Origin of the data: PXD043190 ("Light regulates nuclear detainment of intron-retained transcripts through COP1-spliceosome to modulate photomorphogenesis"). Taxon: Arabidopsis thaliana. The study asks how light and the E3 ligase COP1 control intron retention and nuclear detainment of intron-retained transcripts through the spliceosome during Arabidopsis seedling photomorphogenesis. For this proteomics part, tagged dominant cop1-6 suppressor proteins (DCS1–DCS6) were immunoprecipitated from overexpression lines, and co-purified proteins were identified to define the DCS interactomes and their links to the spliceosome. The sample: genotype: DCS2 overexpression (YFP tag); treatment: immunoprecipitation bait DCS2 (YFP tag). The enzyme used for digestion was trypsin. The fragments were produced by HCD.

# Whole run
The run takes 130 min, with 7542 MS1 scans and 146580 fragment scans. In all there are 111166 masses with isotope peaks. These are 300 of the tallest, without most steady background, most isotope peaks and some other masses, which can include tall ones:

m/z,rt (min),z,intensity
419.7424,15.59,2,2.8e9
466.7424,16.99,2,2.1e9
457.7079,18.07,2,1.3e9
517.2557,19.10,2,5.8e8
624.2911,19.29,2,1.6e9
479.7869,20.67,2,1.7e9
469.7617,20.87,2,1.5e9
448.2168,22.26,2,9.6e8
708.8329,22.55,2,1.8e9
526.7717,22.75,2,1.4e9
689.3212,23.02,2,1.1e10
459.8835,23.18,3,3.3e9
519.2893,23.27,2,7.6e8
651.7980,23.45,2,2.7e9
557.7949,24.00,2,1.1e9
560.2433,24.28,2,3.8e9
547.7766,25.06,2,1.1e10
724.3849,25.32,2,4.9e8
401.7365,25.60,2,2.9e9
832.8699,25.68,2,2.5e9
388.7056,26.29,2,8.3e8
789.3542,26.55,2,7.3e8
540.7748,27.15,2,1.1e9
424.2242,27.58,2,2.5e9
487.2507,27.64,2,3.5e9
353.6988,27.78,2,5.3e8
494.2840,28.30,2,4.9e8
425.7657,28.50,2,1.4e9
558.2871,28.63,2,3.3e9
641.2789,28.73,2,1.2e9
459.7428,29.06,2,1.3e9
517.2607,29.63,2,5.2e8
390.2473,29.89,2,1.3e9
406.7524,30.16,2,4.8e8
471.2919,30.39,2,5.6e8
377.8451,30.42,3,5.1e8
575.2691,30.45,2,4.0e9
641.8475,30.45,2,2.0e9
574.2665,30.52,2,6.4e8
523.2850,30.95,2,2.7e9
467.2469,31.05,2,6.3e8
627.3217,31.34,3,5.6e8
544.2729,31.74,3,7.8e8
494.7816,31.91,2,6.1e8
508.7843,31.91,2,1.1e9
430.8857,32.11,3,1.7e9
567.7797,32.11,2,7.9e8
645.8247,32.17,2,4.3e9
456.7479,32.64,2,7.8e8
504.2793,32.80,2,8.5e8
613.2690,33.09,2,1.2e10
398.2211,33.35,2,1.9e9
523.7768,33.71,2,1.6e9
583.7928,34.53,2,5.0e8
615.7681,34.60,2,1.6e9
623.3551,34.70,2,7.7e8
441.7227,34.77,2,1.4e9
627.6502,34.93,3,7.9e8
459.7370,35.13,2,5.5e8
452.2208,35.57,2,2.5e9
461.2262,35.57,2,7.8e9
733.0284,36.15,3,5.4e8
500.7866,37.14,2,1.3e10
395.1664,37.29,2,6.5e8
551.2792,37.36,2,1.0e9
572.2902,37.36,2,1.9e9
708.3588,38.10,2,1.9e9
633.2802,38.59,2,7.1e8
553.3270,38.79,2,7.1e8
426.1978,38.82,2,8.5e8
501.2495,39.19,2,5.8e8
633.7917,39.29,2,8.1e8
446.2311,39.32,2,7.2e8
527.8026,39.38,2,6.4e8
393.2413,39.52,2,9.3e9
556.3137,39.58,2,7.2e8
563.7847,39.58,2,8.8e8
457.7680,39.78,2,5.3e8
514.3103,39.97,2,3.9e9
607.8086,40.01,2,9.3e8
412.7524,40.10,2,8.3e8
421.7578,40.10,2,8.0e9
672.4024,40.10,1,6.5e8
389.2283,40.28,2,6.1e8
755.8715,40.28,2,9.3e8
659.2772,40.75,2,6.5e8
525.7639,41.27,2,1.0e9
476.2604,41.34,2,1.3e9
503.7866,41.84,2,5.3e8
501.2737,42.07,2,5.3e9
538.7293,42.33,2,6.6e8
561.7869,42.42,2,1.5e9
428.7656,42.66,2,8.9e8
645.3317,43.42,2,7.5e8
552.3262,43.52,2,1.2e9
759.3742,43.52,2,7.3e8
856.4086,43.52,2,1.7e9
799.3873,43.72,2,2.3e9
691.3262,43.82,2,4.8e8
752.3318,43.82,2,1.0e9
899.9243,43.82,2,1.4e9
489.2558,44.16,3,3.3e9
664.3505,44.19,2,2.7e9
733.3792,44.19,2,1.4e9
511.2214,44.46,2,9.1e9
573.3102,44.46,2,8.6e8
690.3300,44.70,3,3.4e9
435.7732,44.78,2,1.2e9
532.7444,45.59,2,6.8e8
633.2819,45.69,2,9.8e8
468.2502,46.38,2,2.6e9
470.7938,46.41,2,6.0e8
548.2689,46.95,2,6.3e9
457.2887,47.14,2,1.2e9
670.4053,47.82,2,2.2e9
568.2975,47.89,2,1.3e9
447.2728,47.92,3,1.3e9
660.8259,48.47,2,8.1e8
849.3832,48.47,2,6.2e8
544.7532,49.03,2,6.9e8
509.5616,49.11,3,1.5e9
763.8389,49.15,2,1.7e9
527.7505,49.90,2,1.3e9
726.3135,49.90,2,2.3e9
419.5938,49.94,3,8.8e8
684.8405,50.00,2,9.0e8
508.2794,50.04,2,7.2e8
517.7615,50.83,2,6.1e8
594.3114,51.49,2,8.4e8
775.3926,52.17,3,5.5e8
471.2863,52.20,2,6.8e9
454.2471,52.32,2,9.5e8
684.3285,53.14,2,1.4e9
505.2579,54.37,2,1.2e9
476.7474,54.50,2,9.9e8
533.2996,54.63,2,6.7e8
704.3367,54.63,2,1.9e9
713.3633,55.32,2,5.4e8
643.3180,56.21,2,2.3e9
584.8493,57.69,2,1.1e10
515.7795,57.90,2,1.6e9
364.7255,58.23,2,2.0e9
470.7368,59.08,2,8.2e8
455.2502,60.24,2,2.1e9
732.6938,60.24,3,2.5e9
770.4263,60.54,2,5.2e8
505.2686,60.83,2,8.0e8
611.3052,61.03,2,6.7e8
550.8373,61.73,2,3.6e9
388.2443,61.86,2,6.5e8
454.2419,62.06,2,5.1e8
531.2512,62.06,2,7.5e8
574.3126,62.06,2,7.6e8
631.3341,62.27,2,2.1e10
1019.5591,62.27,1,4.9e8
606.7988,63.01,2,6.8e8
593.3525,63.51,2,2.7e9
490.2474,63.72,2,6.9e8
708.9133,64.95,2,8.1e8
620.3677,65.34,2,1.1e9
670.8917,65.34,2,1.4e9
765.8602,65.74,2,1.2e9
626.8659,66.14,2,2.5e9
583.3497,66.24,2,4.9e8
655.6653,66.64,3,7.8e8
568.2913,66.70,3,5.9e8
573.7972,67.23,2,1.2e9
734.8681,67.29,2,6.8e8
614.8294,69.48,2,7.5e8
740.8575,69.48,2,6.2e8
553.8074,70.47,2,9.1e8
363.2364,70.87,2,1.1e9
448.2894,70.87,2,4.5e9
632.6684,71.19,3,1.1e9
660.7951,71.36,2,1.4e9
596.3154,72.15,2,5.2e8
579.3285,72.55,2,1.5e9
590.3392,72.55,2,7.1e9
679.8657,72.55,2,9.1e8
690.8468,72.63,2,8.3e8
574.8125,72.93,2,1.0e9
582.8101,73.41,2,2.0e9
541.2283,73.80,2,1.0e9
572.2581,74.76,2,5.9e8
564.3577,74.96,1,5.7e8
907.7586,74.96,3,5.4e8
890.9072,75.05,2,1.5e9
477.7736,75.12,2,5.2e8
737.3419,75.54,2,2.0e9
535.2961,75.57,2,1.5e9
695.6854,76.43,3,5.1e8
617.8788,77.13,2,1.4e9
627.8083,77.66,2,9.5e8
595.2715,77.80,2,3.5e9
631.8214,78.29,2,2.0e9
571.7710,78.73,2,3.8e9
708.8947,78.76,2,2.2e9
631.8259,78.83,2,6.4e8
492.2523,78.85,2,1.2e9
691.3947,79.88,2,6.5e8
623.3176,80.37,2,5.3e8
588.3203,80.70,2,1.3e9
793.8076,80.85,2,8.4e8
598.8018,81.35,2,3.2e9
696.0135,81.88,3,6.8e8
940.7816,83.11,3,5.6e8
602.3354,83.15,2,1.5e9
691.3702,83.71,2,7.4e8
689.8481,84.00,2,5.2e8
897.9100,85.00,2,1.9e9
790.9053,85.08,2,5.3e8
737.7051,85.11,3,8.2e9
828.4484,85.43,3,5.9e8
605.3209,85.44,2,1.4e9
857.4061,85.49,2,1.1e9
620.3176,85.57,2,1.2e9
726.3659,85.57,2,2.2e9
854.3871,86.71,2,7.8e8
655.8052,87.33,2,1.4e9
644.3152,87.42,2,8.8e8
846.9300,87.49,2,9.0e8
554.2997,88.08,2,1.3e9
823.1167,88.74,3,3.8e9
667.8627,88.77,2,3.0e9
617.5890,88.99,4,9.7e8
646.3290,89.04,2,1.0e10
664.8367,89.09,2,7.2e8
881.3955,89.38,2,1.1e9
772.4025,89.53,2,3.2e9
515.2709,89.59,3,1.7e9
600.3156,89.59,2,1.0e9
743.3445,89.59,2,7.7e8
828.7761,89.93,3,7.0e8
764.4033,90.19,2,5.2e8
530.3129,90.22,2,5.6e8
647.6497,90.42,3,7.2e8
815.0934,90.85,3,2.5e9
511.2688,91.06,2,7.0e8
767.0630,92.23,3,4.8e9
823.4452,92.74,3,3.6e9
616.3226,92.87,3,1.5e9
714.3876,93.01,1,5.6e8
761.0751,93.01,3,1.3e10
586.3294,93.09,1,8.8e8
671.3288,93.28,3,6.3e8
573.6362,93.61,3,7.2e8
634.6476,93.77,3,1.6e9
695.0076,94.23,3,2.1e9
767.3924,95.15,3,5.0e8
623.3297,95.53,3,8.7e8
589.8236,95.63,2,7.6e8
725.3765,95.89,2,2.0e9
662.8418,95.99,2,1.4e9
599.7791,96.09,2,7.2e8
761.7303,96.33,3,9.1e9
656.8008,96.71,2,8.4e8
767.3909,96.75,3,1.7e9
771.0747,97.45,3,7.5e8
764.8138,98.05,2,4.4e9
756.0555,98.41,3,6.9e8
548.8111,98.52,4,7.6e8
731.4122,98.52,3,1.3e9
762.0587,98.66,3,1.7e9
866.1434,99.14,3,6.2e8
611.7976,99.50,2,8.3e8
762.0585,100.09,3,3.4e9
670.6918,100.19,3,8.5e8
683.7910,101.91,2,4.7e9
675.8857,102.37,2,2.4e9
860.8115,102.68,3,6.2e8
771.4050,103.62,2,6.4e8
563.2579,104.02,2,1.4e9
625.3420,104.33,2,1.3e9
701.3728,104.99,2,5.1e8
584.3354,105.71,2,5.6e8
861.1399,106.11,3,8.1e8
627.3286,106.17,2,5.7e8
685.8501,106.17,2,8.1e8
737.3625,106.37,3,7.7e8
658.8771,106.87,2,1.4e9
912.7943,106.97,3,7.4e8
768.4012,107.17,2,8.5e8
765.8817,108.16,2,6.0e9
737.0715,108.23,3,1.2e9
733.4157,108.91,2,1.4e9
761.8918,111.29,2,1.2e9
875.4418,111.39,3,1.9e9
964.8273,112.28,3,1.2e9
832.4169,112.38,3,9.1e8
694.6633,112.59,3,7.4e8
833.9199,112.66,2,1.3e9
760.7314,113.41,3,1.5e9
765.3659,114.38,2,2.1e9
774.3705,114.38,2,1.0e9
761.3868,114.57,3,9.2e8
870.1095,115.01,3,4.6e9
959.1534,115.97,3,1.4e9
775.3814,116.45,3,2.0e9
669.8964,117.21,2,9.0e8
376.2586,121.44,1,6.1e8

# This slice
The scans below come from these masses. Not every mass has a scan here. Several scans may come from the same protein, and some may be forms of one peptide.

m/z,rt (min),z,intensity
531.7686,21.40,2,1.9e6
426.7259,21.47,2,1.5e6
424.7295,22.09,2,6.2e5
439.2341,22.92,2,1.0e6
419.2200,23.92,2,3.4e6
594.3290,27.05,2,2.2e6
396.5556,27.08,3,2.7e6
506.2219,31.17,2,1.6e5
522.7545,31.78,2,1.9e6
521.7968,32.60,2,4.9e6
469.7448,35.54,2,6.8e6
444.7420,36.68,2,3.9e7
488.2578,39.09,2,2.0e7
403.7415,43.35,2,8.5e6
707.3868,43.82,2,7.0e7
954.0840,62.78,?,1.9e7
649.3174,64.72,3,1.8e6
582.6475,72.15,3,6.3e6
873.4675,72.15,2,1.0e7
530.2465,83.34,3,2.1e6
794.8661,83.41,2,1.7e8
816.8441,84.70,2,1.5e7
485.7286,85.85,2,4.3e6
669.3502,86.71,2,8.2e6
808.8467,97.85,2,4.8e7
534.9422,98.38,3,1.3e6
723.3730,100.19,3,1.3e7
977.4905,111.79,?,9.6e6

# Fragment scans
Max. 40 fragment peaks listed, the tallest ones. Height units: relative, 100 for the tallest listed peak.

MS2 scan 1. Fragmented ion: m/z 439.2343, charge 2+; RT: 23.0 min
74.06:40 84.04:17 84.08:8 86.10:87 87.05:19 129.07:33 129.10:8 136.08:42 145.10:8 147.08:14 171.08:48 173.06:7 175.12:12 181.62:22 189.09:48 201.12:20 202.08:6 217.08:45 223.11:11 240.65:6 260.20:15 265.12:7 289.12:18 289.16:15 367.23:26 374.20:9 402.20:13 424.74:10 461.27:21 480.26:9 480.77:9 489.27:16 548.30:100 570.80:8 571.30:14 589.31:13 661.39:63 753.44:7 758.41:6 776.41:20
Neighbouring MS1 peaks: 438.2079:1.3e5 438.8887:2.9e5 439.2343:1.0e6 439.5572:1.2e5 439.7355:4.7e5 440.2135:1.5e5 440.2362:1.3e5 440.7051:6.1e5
Peak annotations:
y2: 260.20
y4: 461.27
y5: 548.30
y6: 661.39
y7: 776.41
b2: 217.08
y1-H2O: 129.10
a1: 74.06
a2: 189.09
internal IS: 201.12
internal SN: 202.08
internal SSN: 289.12
internal ISSN: 402.20
immonium K-NH3: 84.08
immonium L/I: 86.10
immonium N: 87.05
Putative peptide: TDISSNIK
Est. probability: 98%

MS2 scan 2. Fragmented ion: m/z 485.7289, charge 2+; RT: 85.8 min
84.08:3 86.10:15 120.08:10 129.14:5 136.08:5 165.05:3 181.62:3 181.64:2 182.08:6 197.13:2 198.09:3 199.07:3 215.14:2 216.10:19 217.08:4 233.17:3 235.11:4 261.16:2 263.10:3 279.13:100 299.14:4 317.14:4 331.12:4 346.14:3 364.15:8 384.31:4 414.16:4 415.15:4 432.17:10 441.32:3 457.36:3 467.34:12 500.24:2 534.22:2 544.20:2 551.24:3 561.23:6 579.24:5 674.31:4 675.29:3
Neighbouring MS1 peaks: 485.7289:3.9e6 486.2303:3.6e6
Peak annotations:
y1: 182.08
y2: 279.13
b2: 216.10
b3: 317.14
b4: 432.17
b5: 579.24
b2-H2O: 198.09
b2-NH3: 199.07
b3-H2O: 299.14
b4-H2O: 414.16
b4-NH3: 415.15
b5-H2O: 561.23
b6-H2O: 674.31
b6-NH3: 675.29
a5: 551.24
internal TD: 217.08
internal FL-CO: 233.17
internal DF-CO: 235.11
internal FL: 261.16
internal DF: 263.10
internal NTD: 331.12
internal TDF-H2O: 346.14
internal TDF: 364.15
immonium L/I: 86.10
immonium F: 120.08
immonium Y: 136.08
Putative peptide: TNTDFLPY
Est. probability: 99%

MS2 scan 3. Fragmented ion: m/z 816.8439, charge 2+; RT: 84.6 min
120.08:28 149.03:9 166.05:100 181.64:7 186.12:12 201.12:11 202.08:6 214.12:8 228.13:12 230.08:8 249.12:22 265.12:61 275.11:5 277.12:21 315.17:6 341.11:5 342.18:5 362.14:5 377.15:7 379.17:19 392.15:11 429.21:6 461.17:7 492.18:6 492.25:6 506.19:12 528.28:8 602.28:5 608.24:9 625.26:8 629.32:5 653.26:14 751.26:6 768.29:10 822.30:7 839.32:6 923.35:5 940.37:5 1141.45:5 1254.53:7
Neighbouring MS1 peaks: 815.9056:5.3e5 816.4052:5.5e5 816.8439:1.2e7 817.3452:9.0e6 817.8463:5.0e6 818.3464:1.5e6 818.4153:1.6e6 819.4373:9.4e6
Peak annotations:
y1: 166.05
y2: 265.12
y3: 379.17
y4: 492.25
b2: 277.12
b3: 392.15
b4: 506.19
b5: 653.26
b6: 768.29
b7: 839.32
b8: 940.37
b10: 1141.45
b11: 1254.53
y2-CH4SO: 201.12
y3-CH4SO: 315.17
y3-NH3: 362.14
y6-CH4SO: 629.32
b6-NH3: 751.26
b7-NH3: 822.30
b8-NH3: 923.35
a2: 249.12
a5: 625.26
internal NV-CO: 186.12
internal SN: 202.08
internal NV: 214.12
internal NL: 228.13
internal DN: 230.08
internal NLN: 342.18
internal DNF: 377.15
internal SNLN: 429.21
internal DNFD: 492.18
immonium F: 120.08
Putative peptide: FEDNFDATSNLNVM[Oxidation]
Est. probability: 99%

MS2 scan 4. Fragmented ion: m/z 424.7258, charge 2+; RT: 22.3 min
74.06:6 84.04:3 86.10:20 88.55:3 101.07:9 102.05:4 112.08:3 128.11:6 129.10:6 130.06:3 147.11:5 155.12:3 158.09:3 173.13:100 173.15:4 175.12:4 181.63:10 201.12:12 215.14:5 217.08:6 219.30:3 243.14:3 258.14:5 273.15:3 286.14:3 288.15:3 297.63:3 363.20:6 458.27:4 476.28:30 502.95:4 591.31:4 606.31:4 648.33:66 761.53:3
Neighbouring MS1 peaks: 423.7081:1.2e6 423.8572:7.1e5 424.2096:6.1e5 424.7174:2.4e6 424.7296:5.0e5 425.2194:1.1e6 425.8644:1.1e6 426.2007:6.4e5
Peak annotations:
y1: 175.12
y3: 363.20
y4: 476.28
y5: 591.31
y6: 648.33
b2: 201.12
b3: 258.14
y1-NH3: 158.09
y4-H2O: 458.27
a1: 74.06
a2: 173.13
internal LT: 215.14
internal GDL: 286.14
immonium L/I: 86.10
Putative peptide: TVGDLTSR
Est. probability: 99%

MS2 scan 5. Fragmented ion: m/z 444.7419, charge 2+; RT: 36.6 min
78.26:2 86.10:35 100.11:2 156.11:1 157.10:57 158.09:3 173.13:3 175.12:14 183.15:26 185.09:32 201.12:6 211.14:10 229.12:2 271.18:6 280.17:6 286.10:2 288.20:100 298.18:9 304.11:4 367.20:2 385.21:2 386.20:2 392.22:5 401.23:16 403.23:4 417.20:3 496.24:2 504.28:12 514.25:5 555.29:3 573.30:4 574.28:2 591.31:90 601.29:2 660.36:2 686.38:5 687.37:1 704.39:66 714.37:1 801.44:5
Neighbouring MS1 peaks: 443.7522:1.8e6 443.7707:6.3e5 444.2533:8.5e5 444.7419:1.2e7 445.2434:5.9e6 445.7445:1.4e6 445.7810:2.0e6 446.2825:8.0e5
Peak annotations:
y1: 175.12
y2: 288.20
y3: 403.23
y4: 504.28
y5: 591.31
y6: 704.39
y7: 801.44
y7^2: 401.23
b2: 185.09
b3: 298.18
b4: 385.21
b6: 601.29
b7: 714.37
y1-NH3: 158.09
y2-NH3: 271.18
y3-NH3: 386.20
y5-H2O: 573.30
y5-NH3: 574.28
y6-H2O: 686.38
y6-NH3: 687.37
y7-H2O^2: 392.22
b3-H2O: 280.17
b4-H2O: 367.20
a2: 157.10
internal LS-CO: 173.13
internal PL-CO: 183.15
internal LS: 201.12
internal PL: 211.14
internal DL: 229.12
internal STD-H2O: 286.10
internal STD: 304.11
internal LSTD: 417.20
internal PLSTD: 514.25
immonium L/I: 86.10
Putative peptide: SPLSTDLR
Est. probability: 99%

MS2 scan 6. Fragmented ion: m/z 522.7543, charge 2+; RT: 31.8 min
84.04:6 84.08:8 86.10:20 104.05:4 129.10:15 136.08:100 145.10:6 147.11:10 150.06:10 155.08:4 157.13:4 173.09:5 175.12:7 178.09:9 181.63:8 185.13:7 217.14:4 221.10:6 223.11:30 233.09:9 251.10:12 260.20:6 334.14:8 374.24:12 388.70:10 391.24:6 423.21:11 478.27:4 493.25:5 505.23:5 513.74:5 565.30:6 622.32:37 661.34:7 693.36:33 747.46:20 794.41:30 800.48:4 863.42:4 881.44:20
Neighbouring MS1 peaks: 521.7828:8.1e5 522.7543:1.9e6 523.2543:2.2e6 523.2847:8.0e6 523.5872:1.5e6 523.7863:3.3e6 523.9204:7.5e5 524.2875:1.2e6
Peak annotations:
y1: 147.11
y2: 260.20
y3: 391.24
y4: 478.27
y5: 565.30
y6: 622.32
y7: 693.36
y8: 794.41
y9: 881.44
b2: 251.10
y1-H2O: 129.10
y8-H2O^2: 388.70
y9-H2O: 863.42
b2-H2O: 233.09
b3-H2O: 334.14
a2: 223.11
internal TA-CO: 145.10
internal TA-H2O: 155.08
internal TA: 173.09
immonium K-NH3: 84.08
immonium L/I: 86.10
immonium M: 104.05
immonium Y: 136.08
Putative peptide: YSTAGSSMLK
Est. probability: 99%

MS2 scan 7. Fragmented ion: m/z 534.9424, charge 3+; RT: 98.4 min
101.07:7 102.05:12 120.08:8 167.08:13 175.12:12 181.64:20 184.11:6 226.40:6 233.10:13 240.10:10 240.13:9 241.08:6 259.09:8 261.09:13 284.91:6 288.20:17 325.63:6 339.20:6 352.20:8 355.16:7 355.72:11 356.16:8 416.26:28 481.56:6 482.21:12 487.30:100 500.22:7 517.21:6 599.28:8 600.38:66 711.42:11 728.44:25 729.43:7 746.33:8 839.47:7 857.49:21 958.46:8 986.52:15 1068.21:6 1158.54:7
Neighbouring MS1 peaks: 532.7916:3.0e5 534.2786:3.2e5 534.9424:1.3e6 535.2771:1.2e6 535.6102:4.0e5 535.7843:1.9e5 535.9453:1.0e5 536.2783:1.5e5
Peak annotations:
y1: 175.12
y2: 288.20
y3: 416.26
y4: 487.30
y5: 600.38
y6: 728.44
y7: 857.49
y8: 986.52
b2: 261.09
b7: 746.33
y6-NH3: 711.42
y7-H2O: 839.47
b3-H2O: 356.16
b5-H2O: 500.22
b6-H2O: 599.28
a1: 102.05
a2: 233.10
internal EE-H2O: 241.08
internal EE: 259.09
immonium Q: 101.07
Putative peptide: EMIGSVEEQLAQLR
Est. probability: 99%

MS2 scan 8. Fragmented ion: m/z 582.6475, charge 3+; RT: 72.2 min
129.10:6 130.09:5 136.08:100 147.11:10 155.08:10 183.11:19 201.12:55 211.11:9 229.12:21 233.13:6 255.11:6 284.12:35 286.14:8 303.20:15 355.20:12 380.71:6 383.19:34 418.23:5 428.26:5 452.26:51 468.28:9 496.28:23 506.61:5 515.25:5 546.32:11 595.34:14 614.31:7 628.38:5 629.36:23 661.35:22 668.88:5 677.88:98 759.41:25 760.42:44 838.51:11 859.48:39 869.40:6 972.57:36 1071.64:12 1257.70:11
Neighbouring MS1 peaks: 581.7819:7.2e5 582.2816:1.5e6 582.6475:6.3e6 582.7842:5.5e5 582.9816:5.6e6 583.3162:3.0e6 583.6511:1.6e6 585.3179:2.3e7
Peak annotations:
y1: 147.11
y3: 303.20
y4: 418.23
y5: 546.32
y6: 661.35
y7: 760.42
y7^2: 380.71
y8: 859.48
y9: 972.57
y10: 1071.64
y12: 1257.70
y12^2: 629.36
y13^2: 677.88
y13^3: 452.26
y14^2: 759.41
y14^3: 506.61
b2: 229.12
y1-H2O: 129.10
y1-NH3: 130.09
y13-H2O^2: 668.88
b2-H2O: 211.11
a2: 201.12
internal PG: 155.08
internal PGE: 284.12
internal GEV: 286.14
internal PGEV: 383.19
internal PGEVL: 496.28
internal PGEVLV: 595.34
immonium Y: 136.08
Putative peptide: EVYPGEVLVVDKDGVK
Est. probability: 99%

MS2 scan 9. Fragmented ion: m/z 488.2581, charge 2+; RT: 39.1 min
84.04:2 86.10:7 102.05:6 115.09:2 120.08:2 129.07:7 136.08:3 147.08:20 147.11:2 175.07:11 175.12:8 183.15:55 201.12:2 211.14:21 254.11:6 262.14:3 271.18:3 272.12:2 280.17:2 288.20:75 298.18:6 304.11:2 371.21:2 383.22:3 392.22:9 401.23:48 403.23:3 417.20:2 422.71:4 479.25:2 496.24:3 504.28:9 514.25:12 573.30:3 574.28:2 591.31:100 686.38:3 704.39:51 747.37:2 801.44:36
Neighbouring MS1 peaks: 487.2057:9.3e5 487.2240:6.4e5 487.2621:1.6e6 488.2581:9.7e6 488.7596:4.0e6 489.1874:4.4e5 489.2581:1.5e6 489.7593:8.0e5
Against scan 5, the neutral mass is about 87.03 Da heavier. The peaks in common include scan 5's y1, y2, y3, y4, y5, y6, y7 and y7^2. Shifted by that mass: scan 5's b2 to 272.12 (b3 here).
Peak annotations:
y1: 175.12
y2: 288.20
y3: 403.23
y4: 504.28
y5: 591.31
y6: 704.39
y7: 801.44
y7^2: 401.23
b2: 175.07
b3: 272.12
y2-NH3: 271.18
y5-NH3: 574.28
y6-H2O: 686.38
y7-H2O^2: 392.22
b3-H2O: 254.11
a2: 147.08
p-H2O^2: 479.25
internal PL-CO: 183.15
internal LS: 201.12
internal PL: 211.14
internal SPL-H2O: 280.17
internal SPL: 298.18
internal STD: 304.11
internal LSTD: 417.20
internal PLSTD: 514.25
immonium L/I: 86.10
Putative peptide: SSPLSTDLR
Est. probability: 99%

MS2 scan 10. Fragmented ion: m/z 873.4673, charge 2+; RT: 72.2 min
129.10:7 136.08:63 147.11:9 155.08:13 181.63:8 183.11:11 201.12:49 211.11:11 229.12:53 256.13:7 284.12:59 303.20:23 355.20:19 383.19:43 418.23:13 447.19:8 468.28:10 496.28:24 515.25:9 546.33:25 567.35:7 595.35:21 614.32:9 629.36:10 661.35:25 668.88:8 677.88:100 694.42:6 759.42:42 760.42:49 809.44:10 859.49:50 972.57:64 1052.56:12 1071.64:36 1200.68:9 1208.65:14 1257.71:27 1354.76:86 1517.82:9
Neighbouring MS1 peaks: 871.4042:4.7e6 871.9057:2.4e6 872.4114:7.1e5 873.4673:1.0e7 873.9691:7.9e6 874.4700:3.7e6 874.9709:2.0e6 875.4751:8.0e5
The same neutral mass as scan 8, at another charge and at about the same time. Recurring here: that scan's y7, y8, y9, y10, y12, y12^2, y13^2 and y14^2.
Peak annotations:
y1: 147.11
y3: 303.20
y4: 418.23
y5: 546.33
y6: 661.35
y7: 760.42
y8: 859.49
y9: 972.57
y10: 1071.64
y11: 1200.68
y12: 1257.71
y12^2: 629.36
y13: 1354.76
y13^2: 677.88
y14: 1517.82
y14^2: 759.42
b2: 229.12
y1-H2O: 129.10
y13-H2O^2: 668.88
b2-H2O: 211.11
a2: 201.12
internal PG: 155.08
internal PGE: 284.12
internal PGEV: 383.19
internal YPGE: 447.19
internal PGEVL: 496.28
internal PGEVLV: 595.35
immonium Y: 136.08
Putative peptide: EVYPGEVLVVDKDGVK
Est. probability: 99%

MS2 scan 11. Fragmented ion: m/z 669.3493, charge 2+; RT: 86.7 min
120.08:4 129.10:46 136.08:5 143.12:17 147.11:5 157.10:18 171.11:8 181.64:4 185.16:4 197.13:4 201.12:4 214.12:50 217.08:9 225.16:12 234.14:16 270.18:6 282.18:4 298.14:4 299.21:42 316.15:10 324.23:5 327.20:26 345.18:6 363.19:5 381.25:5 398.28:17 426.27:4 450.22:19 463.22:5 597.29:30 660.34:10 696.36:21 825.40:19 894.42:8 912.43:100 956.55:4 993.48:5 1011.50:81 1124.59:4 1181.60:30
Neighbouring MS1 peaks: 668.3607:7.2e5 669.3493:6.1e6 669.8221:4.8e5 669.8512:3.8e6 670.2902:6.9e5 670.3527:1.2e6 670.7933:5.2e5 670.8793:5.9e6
Peak annotations:
y1: 147.11
y2: 234.14
y3: 363.19
y4: 450.22
y5: 597.29
y6: 696.36
y7: 825.40
y8: 912.43
y9: 1011.50
y10: 1124.59
y11: 1181.60
b2: 157.10
b3: 214.12
b4: 327.20
b5: 426.27
y3-H2O: 345.18
y8-H2O: 894.42
y9-H2O: 993.48
a2: 129.10
a4: 299.21
a5: 398.28
p-H2O^2: 660.34
internal GL-CO: 143.12
internal GL: 171.11
internal SE: 217.08
internal VGL: 270.18
internal VSE-H2O: 298.14
internal VSE: 316.15
internal SEVF: 463.22
immonium F: 120.08
Putative peptide: GVGLVSEVFSESK
Est. probability: 99%

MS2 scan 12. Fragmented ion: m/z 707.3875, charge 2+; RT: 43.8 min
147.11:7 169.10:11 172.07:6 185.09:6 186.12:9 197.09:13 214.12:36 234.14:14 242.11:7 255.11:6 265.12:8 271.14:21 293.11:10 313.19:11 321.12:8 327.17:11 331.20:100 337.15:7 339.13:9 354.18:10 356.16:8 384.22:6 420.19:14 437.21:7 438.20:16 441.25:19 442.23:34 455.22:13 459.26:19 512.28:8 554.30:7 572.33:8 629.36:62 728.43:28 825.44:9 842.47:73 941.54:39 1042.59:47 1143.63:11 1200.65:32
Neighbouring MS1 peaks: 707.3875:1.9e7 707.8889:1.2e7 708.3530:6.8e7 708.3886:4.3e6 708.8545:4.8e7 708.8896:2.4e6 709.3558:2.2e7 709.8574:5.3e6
Peak annotations:
y1: 147.11
y2: 234.14
y3: 331.20
y4: 459.26
y6: 629.36
y7: 728.43
y8: 842.47
y9: 941.54
y10: 1042.59
y11: 1143.63
y12: 1200.65
b2: 214.12
b3: 271.14
y3-H2O: 313.19
y4-H2O: 441.25
y4-NH3: 442.23
y8-NH3: 825.44
b2-NH3: 197.09
b4-H2O: 354.18
b5-H2O: 455.22
b6-H2O: 554.30
a2: 186.12
internal NG: 172.07
internal PS: 185.09
internal NVGI: 384.22
Putative peptide: VNGTTVNVGIQPSK
Est. probability: 99%

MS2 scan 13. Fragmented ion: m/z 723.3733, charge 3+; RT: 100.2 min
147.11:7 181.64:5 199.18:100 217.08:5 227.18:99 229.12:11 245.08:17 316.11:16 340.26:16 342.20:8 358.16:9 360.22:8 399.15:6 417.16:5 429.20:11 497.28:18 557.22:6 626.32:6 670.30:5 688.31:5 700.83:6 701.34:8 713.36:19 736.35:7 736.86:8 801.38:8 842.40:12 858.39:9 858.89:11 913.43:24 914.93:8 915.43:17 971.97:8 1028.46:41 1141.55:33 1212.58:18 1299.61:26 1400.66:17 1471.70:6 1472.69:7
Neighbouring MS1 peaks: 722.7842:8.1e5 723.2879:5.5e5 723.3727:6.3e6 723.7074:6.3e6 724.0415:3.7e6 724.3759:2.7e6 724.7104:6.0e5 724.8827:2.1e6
Peak annotations:
y1: 147.11
y3: 360.22
y4: 497.28
y5: 626.32
y6: 713.36
y7: 842.40
y8: 913.43
y9: 1028.46
y10: 1141.55
y11: 1212.58
y12: 1299.61
y13: 1400.66
y13^2: 700.83
y14: 1471.70
y14^2: 736.35
y16^2: 858.39
y17^2: 914.93
b2: 227.18
b3: 340.26
a2: 199.18
internal ES: 217.08
internal LD: 229.12
internal DE: 245.08
internal DEA: 316.11
internal ILD: 342.20
internal LDE: 358.16
internal DEAT: 417.16
internal LDEA: 429.20
y13^2+i: 701.34
y14^2+i: 736.86
y16^2+i: 858.89
y14+i: 1472.69
Putative peptide: ILILDEATSALDAESEHNVK
Est. probability: 99%

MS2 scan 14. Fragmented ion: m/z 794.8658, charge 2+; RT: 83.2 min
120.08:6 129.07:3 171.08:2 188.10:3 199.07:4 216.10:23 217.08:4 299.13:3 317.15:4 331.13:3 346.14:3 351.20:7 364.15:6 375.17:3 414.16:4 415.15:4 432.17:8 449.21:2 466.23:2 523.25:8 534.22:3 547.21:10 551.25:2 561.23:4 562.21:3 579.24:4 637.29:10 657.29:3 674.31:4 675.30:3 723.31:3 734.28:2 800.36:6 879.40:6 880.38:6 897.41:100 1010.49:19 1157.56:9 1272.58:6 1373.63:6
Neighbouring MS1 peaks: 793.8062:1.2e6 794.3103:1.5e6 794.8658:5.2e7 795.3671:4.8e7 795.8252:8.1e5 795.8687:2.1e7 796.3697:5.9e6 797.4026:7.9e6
Relative to scan 2, this peptide measures about 618.27 Da heavier. The peaks in common include that scan's b2, b3, b4 and b5. Shifted by that mass: that scan's y1 to 800.36 (y7 here), y2 to 897.41 (y8 here).
Peak annotations:
y3: 351.20
y4: 466.23
y5: 523.25
y6: 637.29
y7: 800.36
y8: 897.41
y8^2: 449.21
y9: 1010.49
y10: 1157.56
y11: 1272.58
y12: 1373.63
b2: 216.10
b3: 317.15
b4: 432.17
b5: 579.24
y8-H2O: 879.40
y8-NH3: 880.38
b2-NH3: 199.07
b3-H2O: 299.13
b4-H2O: 414.16
b4-NH3: 415.15
b5-H2O: 561.23
b5-NH3: 562.21
b6-H2O: 674.31
b6-NH3: 675.30
a2: 188.10
a5: 551.25
internal TD: 217.08
internal NTD: 331.13
internal TDF-H2O: 346.14
internal TDF: 364.15
internal PYN: 375.17
internal PYNGD: 547.21
immonium F: 120.08
Putative peptide: TNTDFLPYNGDGFK
Est. probability: 99%

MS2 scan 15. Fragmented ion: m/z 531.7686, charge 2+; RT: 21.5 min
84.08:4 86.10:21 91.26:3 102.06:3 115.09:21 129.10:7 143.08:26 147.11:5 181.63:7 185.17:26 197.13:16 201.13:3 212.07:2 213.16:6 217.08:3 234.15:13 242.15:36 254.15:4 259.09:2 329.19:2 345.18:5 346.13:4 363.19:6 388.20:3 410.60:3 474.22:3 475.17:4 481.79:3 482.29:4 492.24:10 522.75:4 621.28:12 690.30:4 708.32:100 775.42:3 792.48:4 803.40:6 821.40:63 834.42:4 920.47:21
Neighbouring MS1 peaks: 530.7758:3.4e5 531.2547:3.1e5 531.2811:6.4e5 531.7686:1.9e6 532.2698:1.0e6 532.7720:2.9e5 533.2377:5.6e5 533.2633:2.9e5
Peak annotations:
y1: 147.11
y2: 234.15
y3: 363.19
y4: 492.24
y5: 621.28
y6: 708.32
y7: 821.40
y8: 920.47
b2: 143.08
b3: 242.15
y1-H2O: 129.10
y3-H2O: 345.18
y4-H2O: 474.22
y6-H2O: 690.30
y7-H2O: 803.40
a2: 115.09
internal VI-CO: 185.17
internal IS: 201.13
internal VI: 213.16
internal SE: 217.08
internal EE: 259.09
internal SEE: 346.13
internal SEEE: 475.17
immonium K-NH3: 84.08
immonium L/I: 86.10
immonium E: 102.06
Putative peptide: AAVISEEESK
Est. probability: 99%

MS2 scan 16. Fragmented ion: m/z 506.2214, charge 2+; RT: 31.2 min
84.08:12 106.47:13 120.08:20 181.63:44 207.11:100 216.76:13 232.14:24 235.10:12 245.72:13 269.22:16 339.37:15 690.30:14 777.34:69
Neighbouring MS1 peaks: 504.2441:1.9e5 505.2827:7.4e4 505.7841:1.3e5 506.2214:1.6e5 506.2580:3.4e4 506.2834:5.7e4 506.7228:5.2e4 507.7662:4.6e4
Peak annotations:
y2: 232.14
y6: 690.30
y7: 777.34
b2: 235.10
a2: 207.11
immonium F: 120.08
Putative peptide: SFSDEVDGR
Est. probability: 75%
Not ruled out: anything else (confidence 25%)

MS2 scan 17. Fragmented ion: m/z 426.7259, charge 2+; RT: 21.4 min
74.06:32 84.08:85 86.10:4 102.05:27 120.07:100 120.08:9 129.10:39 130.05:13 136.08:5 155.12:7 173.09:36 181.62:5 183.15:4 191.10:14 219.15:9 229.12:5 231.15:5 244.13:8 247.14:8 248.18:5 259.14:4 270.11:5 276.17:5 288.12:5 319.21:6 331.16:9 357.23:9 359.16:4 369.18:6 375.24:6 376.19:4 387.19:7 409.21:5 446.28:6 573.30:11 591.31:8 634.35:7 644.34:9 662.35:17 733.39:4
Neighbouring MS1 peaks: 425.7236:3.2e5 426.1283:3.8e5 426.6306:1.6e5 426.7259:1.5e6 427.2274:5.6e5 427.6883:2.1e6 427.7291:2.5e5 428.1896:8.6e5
Peak annotations:
y1: 120.07
y2: 191.10
b2: 276.17
b3: 375.24
b5: 591.31
b6: 662.35
b7: 733.39
y1-H2O: 102.05
y2-H2O: 173.09
y3-H2O: 244.13
y4-H2O: 331.16
b2-NH3: 259.14
b3-H2O: 357.23
b5-H2O: 573.30
b6-H2O: 644.34
a2: 248.18
a6: 634.35
internal FV-CO: 219.15
internal VE: 229.12
internal FV: 247.14
internal ESA-H2O: 270.11
internal ESA: 288.12
internal ESAA: 359.16
internal FVE: 376.19
immonium T: 74.06
immonium K-NH3: 84.08
immonium F: 120.08
Putative peptide: KFVESAAT
Est. probability: 99%

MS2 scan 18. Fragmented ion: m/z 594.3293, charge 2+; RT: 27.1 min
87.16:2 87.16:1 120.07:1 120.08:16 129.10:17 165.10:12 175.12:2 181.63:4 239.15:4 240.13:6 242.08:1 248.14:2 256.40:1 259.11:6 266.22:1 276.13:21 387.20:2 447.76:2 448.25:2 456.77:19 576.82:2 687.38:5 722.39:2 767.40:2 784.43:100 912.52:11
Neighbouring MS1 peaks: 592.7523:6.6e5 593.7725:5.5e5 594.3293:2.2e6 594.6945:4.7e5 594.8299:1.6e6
Peak annotations:
y1: 175.12
y7: 687.38
y8: 784.43
y9: 912.52
y9^2: 456.77
b2: 276.13
y8-NH3: 767.40
y9-H2O^2: 447.76
y9-NH3^2: 448.25
b2-NH3: 259.11
b3-NH3: 387.20
a2: 248.14
immonium F: 120.08
Putative peptide: FQKPGGSPITR
Est. probability: 90%

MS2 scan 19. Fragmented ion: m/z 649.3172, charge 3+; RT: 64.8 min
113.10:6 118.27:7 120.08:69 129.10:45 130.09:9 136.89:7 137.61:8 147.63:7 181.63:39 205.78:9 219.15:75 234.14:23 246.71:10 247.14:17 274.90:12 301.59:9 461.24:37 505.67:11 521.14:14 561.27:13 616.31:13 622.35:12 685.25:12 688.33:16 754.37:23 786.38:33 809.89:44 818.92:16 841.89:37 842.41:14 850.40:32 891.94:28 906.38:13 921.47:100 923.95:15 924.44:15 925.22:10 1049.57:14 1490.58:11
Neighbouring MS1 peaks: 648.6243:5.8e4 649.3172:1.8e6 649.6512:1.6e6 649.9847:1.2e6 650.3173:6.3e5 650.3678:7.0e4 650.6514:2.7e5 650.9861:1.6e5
Peak annotations:
y2: 234.14
y5: 622.35
y8: 921.47
y8^2: 461.24
y9: 1049.57
y13^2: 786.38
y14^2: 850.40
y15^2: 923.95
b2: 247.14
y1-H2O: 129.10
y1-NH3: 130.09
y13-CH4SO^2: 754.37
y14-NH3^2: 841.89
y15-CH4SO^2: 891.94
a2: 219.15
internal PSDQFI: 688.33
immonium F: 120.08
Putative peptide: VFQM[Oxidation]M[Oxidation]DLKPSDQFISK
Est. probability: 90%

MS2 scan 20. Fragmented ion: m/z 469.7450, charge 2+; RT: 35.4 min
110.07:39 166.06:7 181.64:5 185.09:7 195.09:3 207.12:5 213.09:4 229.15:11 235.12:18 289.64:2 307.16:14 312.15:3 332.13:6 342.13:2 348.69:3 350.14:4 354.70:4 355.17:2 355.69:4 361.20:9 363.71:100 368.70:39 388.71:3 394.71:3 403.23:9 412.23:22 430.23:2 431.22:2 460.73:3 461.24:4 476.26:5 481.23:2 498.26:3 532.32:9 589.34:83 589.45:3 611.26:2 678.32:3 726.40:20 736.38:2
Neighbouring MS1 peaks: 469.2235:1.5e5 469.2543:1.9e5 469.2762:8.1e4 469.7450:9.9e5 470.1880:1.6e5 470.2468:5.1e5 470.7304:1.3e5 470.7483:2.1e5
Peak annotations:
y2: 229.15
y4: 532.32
y5: 589.34
y6: 726.40
y6^2: 363.71
y7^2: 412.23
b2: 213.09
b3: 350.14
b3-H2O: 332.13
a2: 185.09
internal HG: 195.09
internal PH-CO: 207.12
internal PH: 235.12
internal GFR: 361.20
internal HGFR: 498.26
immonium H: 110.07
Putative peptide: DPHGFRPL
Est. probability: 99%

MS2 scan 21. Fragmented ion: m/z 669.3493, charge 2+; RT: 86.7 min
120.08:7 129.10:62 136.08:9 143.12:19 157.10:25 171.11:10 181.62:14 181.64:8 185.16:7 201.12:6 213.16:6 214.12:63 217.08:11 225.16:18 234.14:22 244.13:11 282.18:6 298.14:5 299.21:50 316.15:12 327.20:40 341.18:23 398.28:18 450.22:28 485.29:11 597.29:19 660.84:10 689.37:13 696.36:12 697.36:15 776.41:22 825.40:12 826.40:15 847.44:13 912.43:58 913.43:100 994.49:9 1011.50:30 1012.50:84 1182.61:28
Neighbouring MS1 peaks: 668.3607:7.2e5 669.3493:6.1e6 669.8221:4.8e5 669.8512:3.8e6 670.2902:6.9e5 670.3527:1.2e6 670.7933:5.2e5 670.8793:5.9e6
Same precursor as scan 11 and at about the same time. Recurring here: scan 11's b4, y2, y4, y5, y6, y7, y8 and y9.
Peak annotations:
y2: 234.14
y4: 450.22
y5: 597.29
y6: 696.36
y7: 825.40
y8: 912.43
y9: 1011.50
b2: 157.10
b3: 214.12
b4: 327.20
a2: 129.10
a4: 299.21
p-NH3^2: 660.84
internal GL-CO: 143.12
internal GL: 171.11
internal LV-CO: 185.16
internal LV: 213.16
internal SE: 217.08
internal VSE-H2O: 298.14
internal VSE: 316.15
immonium F: 120.08
Putative peptide: GVGLVSEVFSESK
Est. probability: 99%

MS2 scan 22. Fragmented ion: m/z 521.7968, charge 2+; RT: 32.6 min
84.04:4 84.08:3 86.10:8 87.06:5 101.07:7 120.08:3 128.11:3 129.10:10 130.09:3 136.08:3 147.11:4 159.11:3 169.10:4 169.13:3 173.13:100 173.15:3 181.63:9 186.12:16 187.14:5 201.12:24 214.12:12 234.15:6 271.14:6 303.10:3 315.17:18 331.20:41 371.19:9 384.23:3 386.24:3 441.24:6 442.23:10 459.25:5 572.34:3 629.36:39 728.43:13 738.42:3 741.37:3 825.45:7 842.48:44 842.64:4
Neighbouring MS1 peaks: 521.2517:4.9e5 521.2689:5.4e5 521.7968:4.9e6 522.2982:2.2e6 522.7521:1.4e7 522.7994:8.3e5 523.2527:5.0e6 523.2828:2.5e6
Against scan 12, this peptide measures about 371.18 Da lighter. Recurring here: scan 12's y1, y2, y3, y4, y6, y7 and y8.
Peak annotations:
y1: 147.11
y2: 234.15
y3: 331.20
y4: 459.25
y5: 572.34
y6: 629.36
y7: 728.43
y8: 842.48
b2: 201.12
b3: 315.17
y1-H2O: 129.10
y1-NH3: 130.09
y4-H2O: 441.24
y4-NH3: 442.23
y8-NH3: 825.45
a2: 173.13
internal VN-CO: 186.12
internal VN: 214.12
internal NVG: 271.14
internal NVGI: 384.23
immonium Q-NH3: 84.04
immonium K-NH3: 84.08
immonium L/I: 86.10
immonium N: 87.06
immonium Q: 101.07
Putative peptide: TVNVGIQPSK
Est. probability: 99%

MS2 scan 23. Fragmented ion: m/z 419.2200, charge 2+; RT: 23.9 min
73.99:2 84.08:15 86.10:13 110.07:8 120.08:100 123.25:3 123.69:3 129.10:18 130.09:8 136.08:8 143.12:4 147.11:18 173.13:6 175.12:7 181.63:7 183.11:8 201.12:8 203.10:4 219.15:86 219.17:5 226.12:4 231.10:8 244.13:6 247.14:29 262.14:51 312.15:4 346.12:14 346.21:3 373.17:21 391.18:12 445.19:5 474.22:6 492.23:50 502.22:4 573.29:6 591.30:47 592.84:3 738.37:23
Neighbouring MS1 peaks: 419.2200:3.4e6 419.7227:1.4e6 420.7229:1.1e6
Peak annotations:
y1: 147.11
y2: 262.14
y3: 391.18
y4: 492.23
y5: 591.30
y6: 738.37
b2: 247.14
y1-H2O: 129.10
y1-NH3: 130.09
y2-H2O: 244.13
y3-H2O: 373.17
y4-H2O: 474.22
y5-H2O: 573.29
a2: 219.15
internal VT-CO: 173.13
internal VT-H2O: 183.11
internal VT: 201.12
internal TE-CO: 203.10
internal TE: 231.10
internal TED: 346.12
internal VTED: 445.19
immonium K-NH3: 84.08
immonium F: 120.08
Putative peptide: VFVTEDK
Est. probability: 99%

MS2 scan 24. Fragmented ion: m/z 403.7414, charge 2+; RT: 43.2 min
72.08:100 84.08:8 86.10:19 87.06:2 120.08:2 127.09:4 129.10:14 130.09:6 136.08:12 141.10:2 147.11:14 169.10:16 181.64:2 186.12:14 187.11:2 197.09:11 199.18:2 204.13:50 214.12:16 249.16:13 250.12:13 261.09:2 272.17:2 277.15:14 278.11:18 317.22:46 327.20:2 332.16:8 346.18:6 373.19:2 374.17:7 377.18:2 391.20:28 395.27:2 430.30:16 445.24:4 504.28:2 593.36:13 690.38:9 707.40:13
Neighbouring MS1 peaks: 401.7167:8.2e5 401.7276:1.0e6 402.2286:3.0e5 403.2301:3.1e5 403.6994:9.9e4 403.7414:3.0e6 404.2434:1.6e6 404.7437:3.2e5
Peak annotations:
y1: 147.11
y2: 204.13
y3: 317.22
y4: 430.30
y5: 593.36
y6: 707.40
b2: 214.12
b3: 377.18
y1-H2O: 129.10
y1-NH3: 130.09
y2-NH3: 187.11
y6-NH3: 690.38
b2-NH3: 197.09
a2: 186.12
internal YL-CO: 249.16
internal NY-CO: 250.12
internal YL: 277.15
internal NY: 278.11
internal NYL: 391.20
internal NYLL: 504.28
immonium V: 72.08
immonium K-NH3: 84.08
immonium L/I: 86.10
immonium N: 87.06
immonium Y: 136.08
Putative peptide: VNYLLGK
Est. probability: 99%

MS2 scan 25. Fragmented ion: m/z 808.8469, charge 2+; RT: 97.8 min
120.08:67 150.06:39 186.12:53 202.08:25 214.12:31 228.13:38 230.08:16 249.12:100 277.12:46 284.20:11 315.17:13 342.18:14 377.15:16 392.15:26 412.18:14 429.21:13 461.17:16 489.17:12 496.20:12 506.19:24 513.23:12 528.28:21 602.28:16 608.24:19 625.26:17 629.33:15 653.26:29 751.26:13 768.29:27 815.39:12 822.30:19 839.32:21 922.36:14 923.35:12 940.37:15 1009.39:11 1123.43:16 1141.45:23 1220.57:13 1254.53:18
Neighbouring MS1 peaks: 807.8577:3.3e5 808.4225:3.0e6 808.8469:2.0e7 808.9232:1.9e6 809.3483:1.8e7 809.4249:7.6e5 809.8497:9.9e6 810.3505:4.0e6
Against scan 3, this peptide measures about 15.99 Da lighter. The peaks in common include that scan's b3, b4, b5, b6, b7, b8, b10 and b11. Shifted by that mass: that scan's y1 to 150.06, y2 to 249.12.
Peak annotations:
y1: 150.06
y2: 249.12
b2: 277.12
b3: 392.15
b4: 506.19
b5: 653.26
b6: 768.29
b7: 839.32
b8: 940.37
b10: 1141.45
b11: 1254.53
b4-NH3: 489.17
b6-NH3: 751.26
b7-NH3: 822.30
b8-H2O: 922.36
b8-NH3: 923.35
b9-H2O: 1009.39
b10-H2O: 1123.43
a5: 625.26
internal NV-CO: 186.12
internal SN: 202.08
internal NV: 214.12
internal NL: 228.13
internal DN: 230.08
internal SNL: 315.17
internal NLN: 342.18
internal DNF: 377.15
internal SNLN: 429.21
immonium F: 120.08
Putative peptide: FEDNFDATSNLNVM
Est. probability: 99%

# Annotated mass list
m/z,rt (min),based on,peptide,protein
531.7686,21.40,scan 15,AAVISEEESK,NPF8.3
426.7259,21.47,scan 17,KFVESAAT,PSBP1
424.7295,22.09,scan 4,TVGDLTSR,ABCB26
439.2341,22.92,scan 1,TDISSNIK,ABCB26
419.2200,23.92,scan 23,VFVTEDK,ASE2 (or a close relative)
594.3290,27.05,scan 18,FQKPGGSPITR,NPF8.3 (or a close relative)
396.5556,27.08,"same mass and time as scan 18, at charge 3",FQKPGGSPITR,NPF8.3 (or a close relative)
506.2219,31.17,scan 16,SFSDEVDGR (uncertain),"ABCB26, if the peptide is right"
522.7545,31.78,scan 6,YSTAGSSMLK,ASE2
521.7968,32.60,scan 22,TVNVGIQPSK,RPL26A
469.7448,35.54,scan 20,DPHGFRPL,ASE2
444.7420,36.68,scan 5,SPLSTDLR,RPL26A
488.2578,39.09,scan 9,SSPLSTDLR,RPL26A
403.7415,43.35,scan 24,VNYLLGK,PSBP1 (or a close relative)
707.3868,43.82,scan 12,VNGTTVNVGIQPSK,RPL26A
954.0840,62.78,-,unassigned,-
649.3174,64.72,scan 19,VFQM[Oxidation]M[Oxidation]DLKPSDQFISK,ABCB26
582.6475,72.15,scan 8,EVYPGEVLVVDKDGVK,ASE2 (or a close relative)
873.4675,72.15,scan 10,EVYPGEVLVVDKDGVK,ASE2 (or a close relative)
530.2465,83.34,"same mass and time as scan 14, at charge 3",TNTDFLPYNGDGFK,PSBP1
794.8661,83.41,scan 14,TNTDFLPYNGDGFK,PSBP1
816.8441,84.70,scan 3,FEDNFDATSNLNVM[Oxidation],PSBP1
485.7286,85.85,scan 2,TNTDFLPY,PSBP1
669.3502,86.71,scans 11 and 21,GVGLVSEVFSESK,ASE2
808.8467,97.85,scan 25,FEDNFDATSNLNVM,PSBP1
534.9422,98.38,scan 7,EMIGSVEEQLAQLR,"KRT14 of Homo sapiens (or a close relative), a contaminant"
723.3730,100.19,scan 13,ILILDEATSALDAESEHNVK,ABCB26
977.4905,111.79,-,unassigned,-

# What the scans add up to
- Scans 1, 4, 13 and 19: 4 peptides of ABC transporter B family member 26, chloroplastic (ABCB26, Q8RY46). These scans cover residues 231-238, 429-444, 545-552 and 613-632 of its 700 residues. Scan 16 may belong here too.
- Scans 2, 3, 14, 17, 24 and 25: 5 peptides of Oxygen-evolving enhancer protein 2-1, chloroplastic (PSBP1, Q42029). These scans cover residues 91-104, 126-139, 161-167 and 251-258 of its 263 residues. 1 of the peptides could also come from a close relative.
- Scans 5, 9, 12 and 22: 4 peptides of Large ribosomal subunit protein uL24z (RPL26A, P51414). These scans cover residues 31-39 and 89-102 of its 146 residues.
- Scans 6, 8, 10, 11, 20, 21 and 23: 5 peptides of Amidophosphoribosyltransferase 2, chloroplastic (ASE2, Q9STG9). These scans cover residues 133-145, 160-169, 247-253, 259-266 and 295-310 of its 561 residues. 2 of the peptides could also come from a close relative.
- Scans 15 and 18: 2 peptides of Protein NRT1/ PTR FAMILY 8.3 (NPF8.3, P46032). These scans cover residues 255-265 and 316-325 of its 585 residues. 1 of the peptides could also come from a close relative.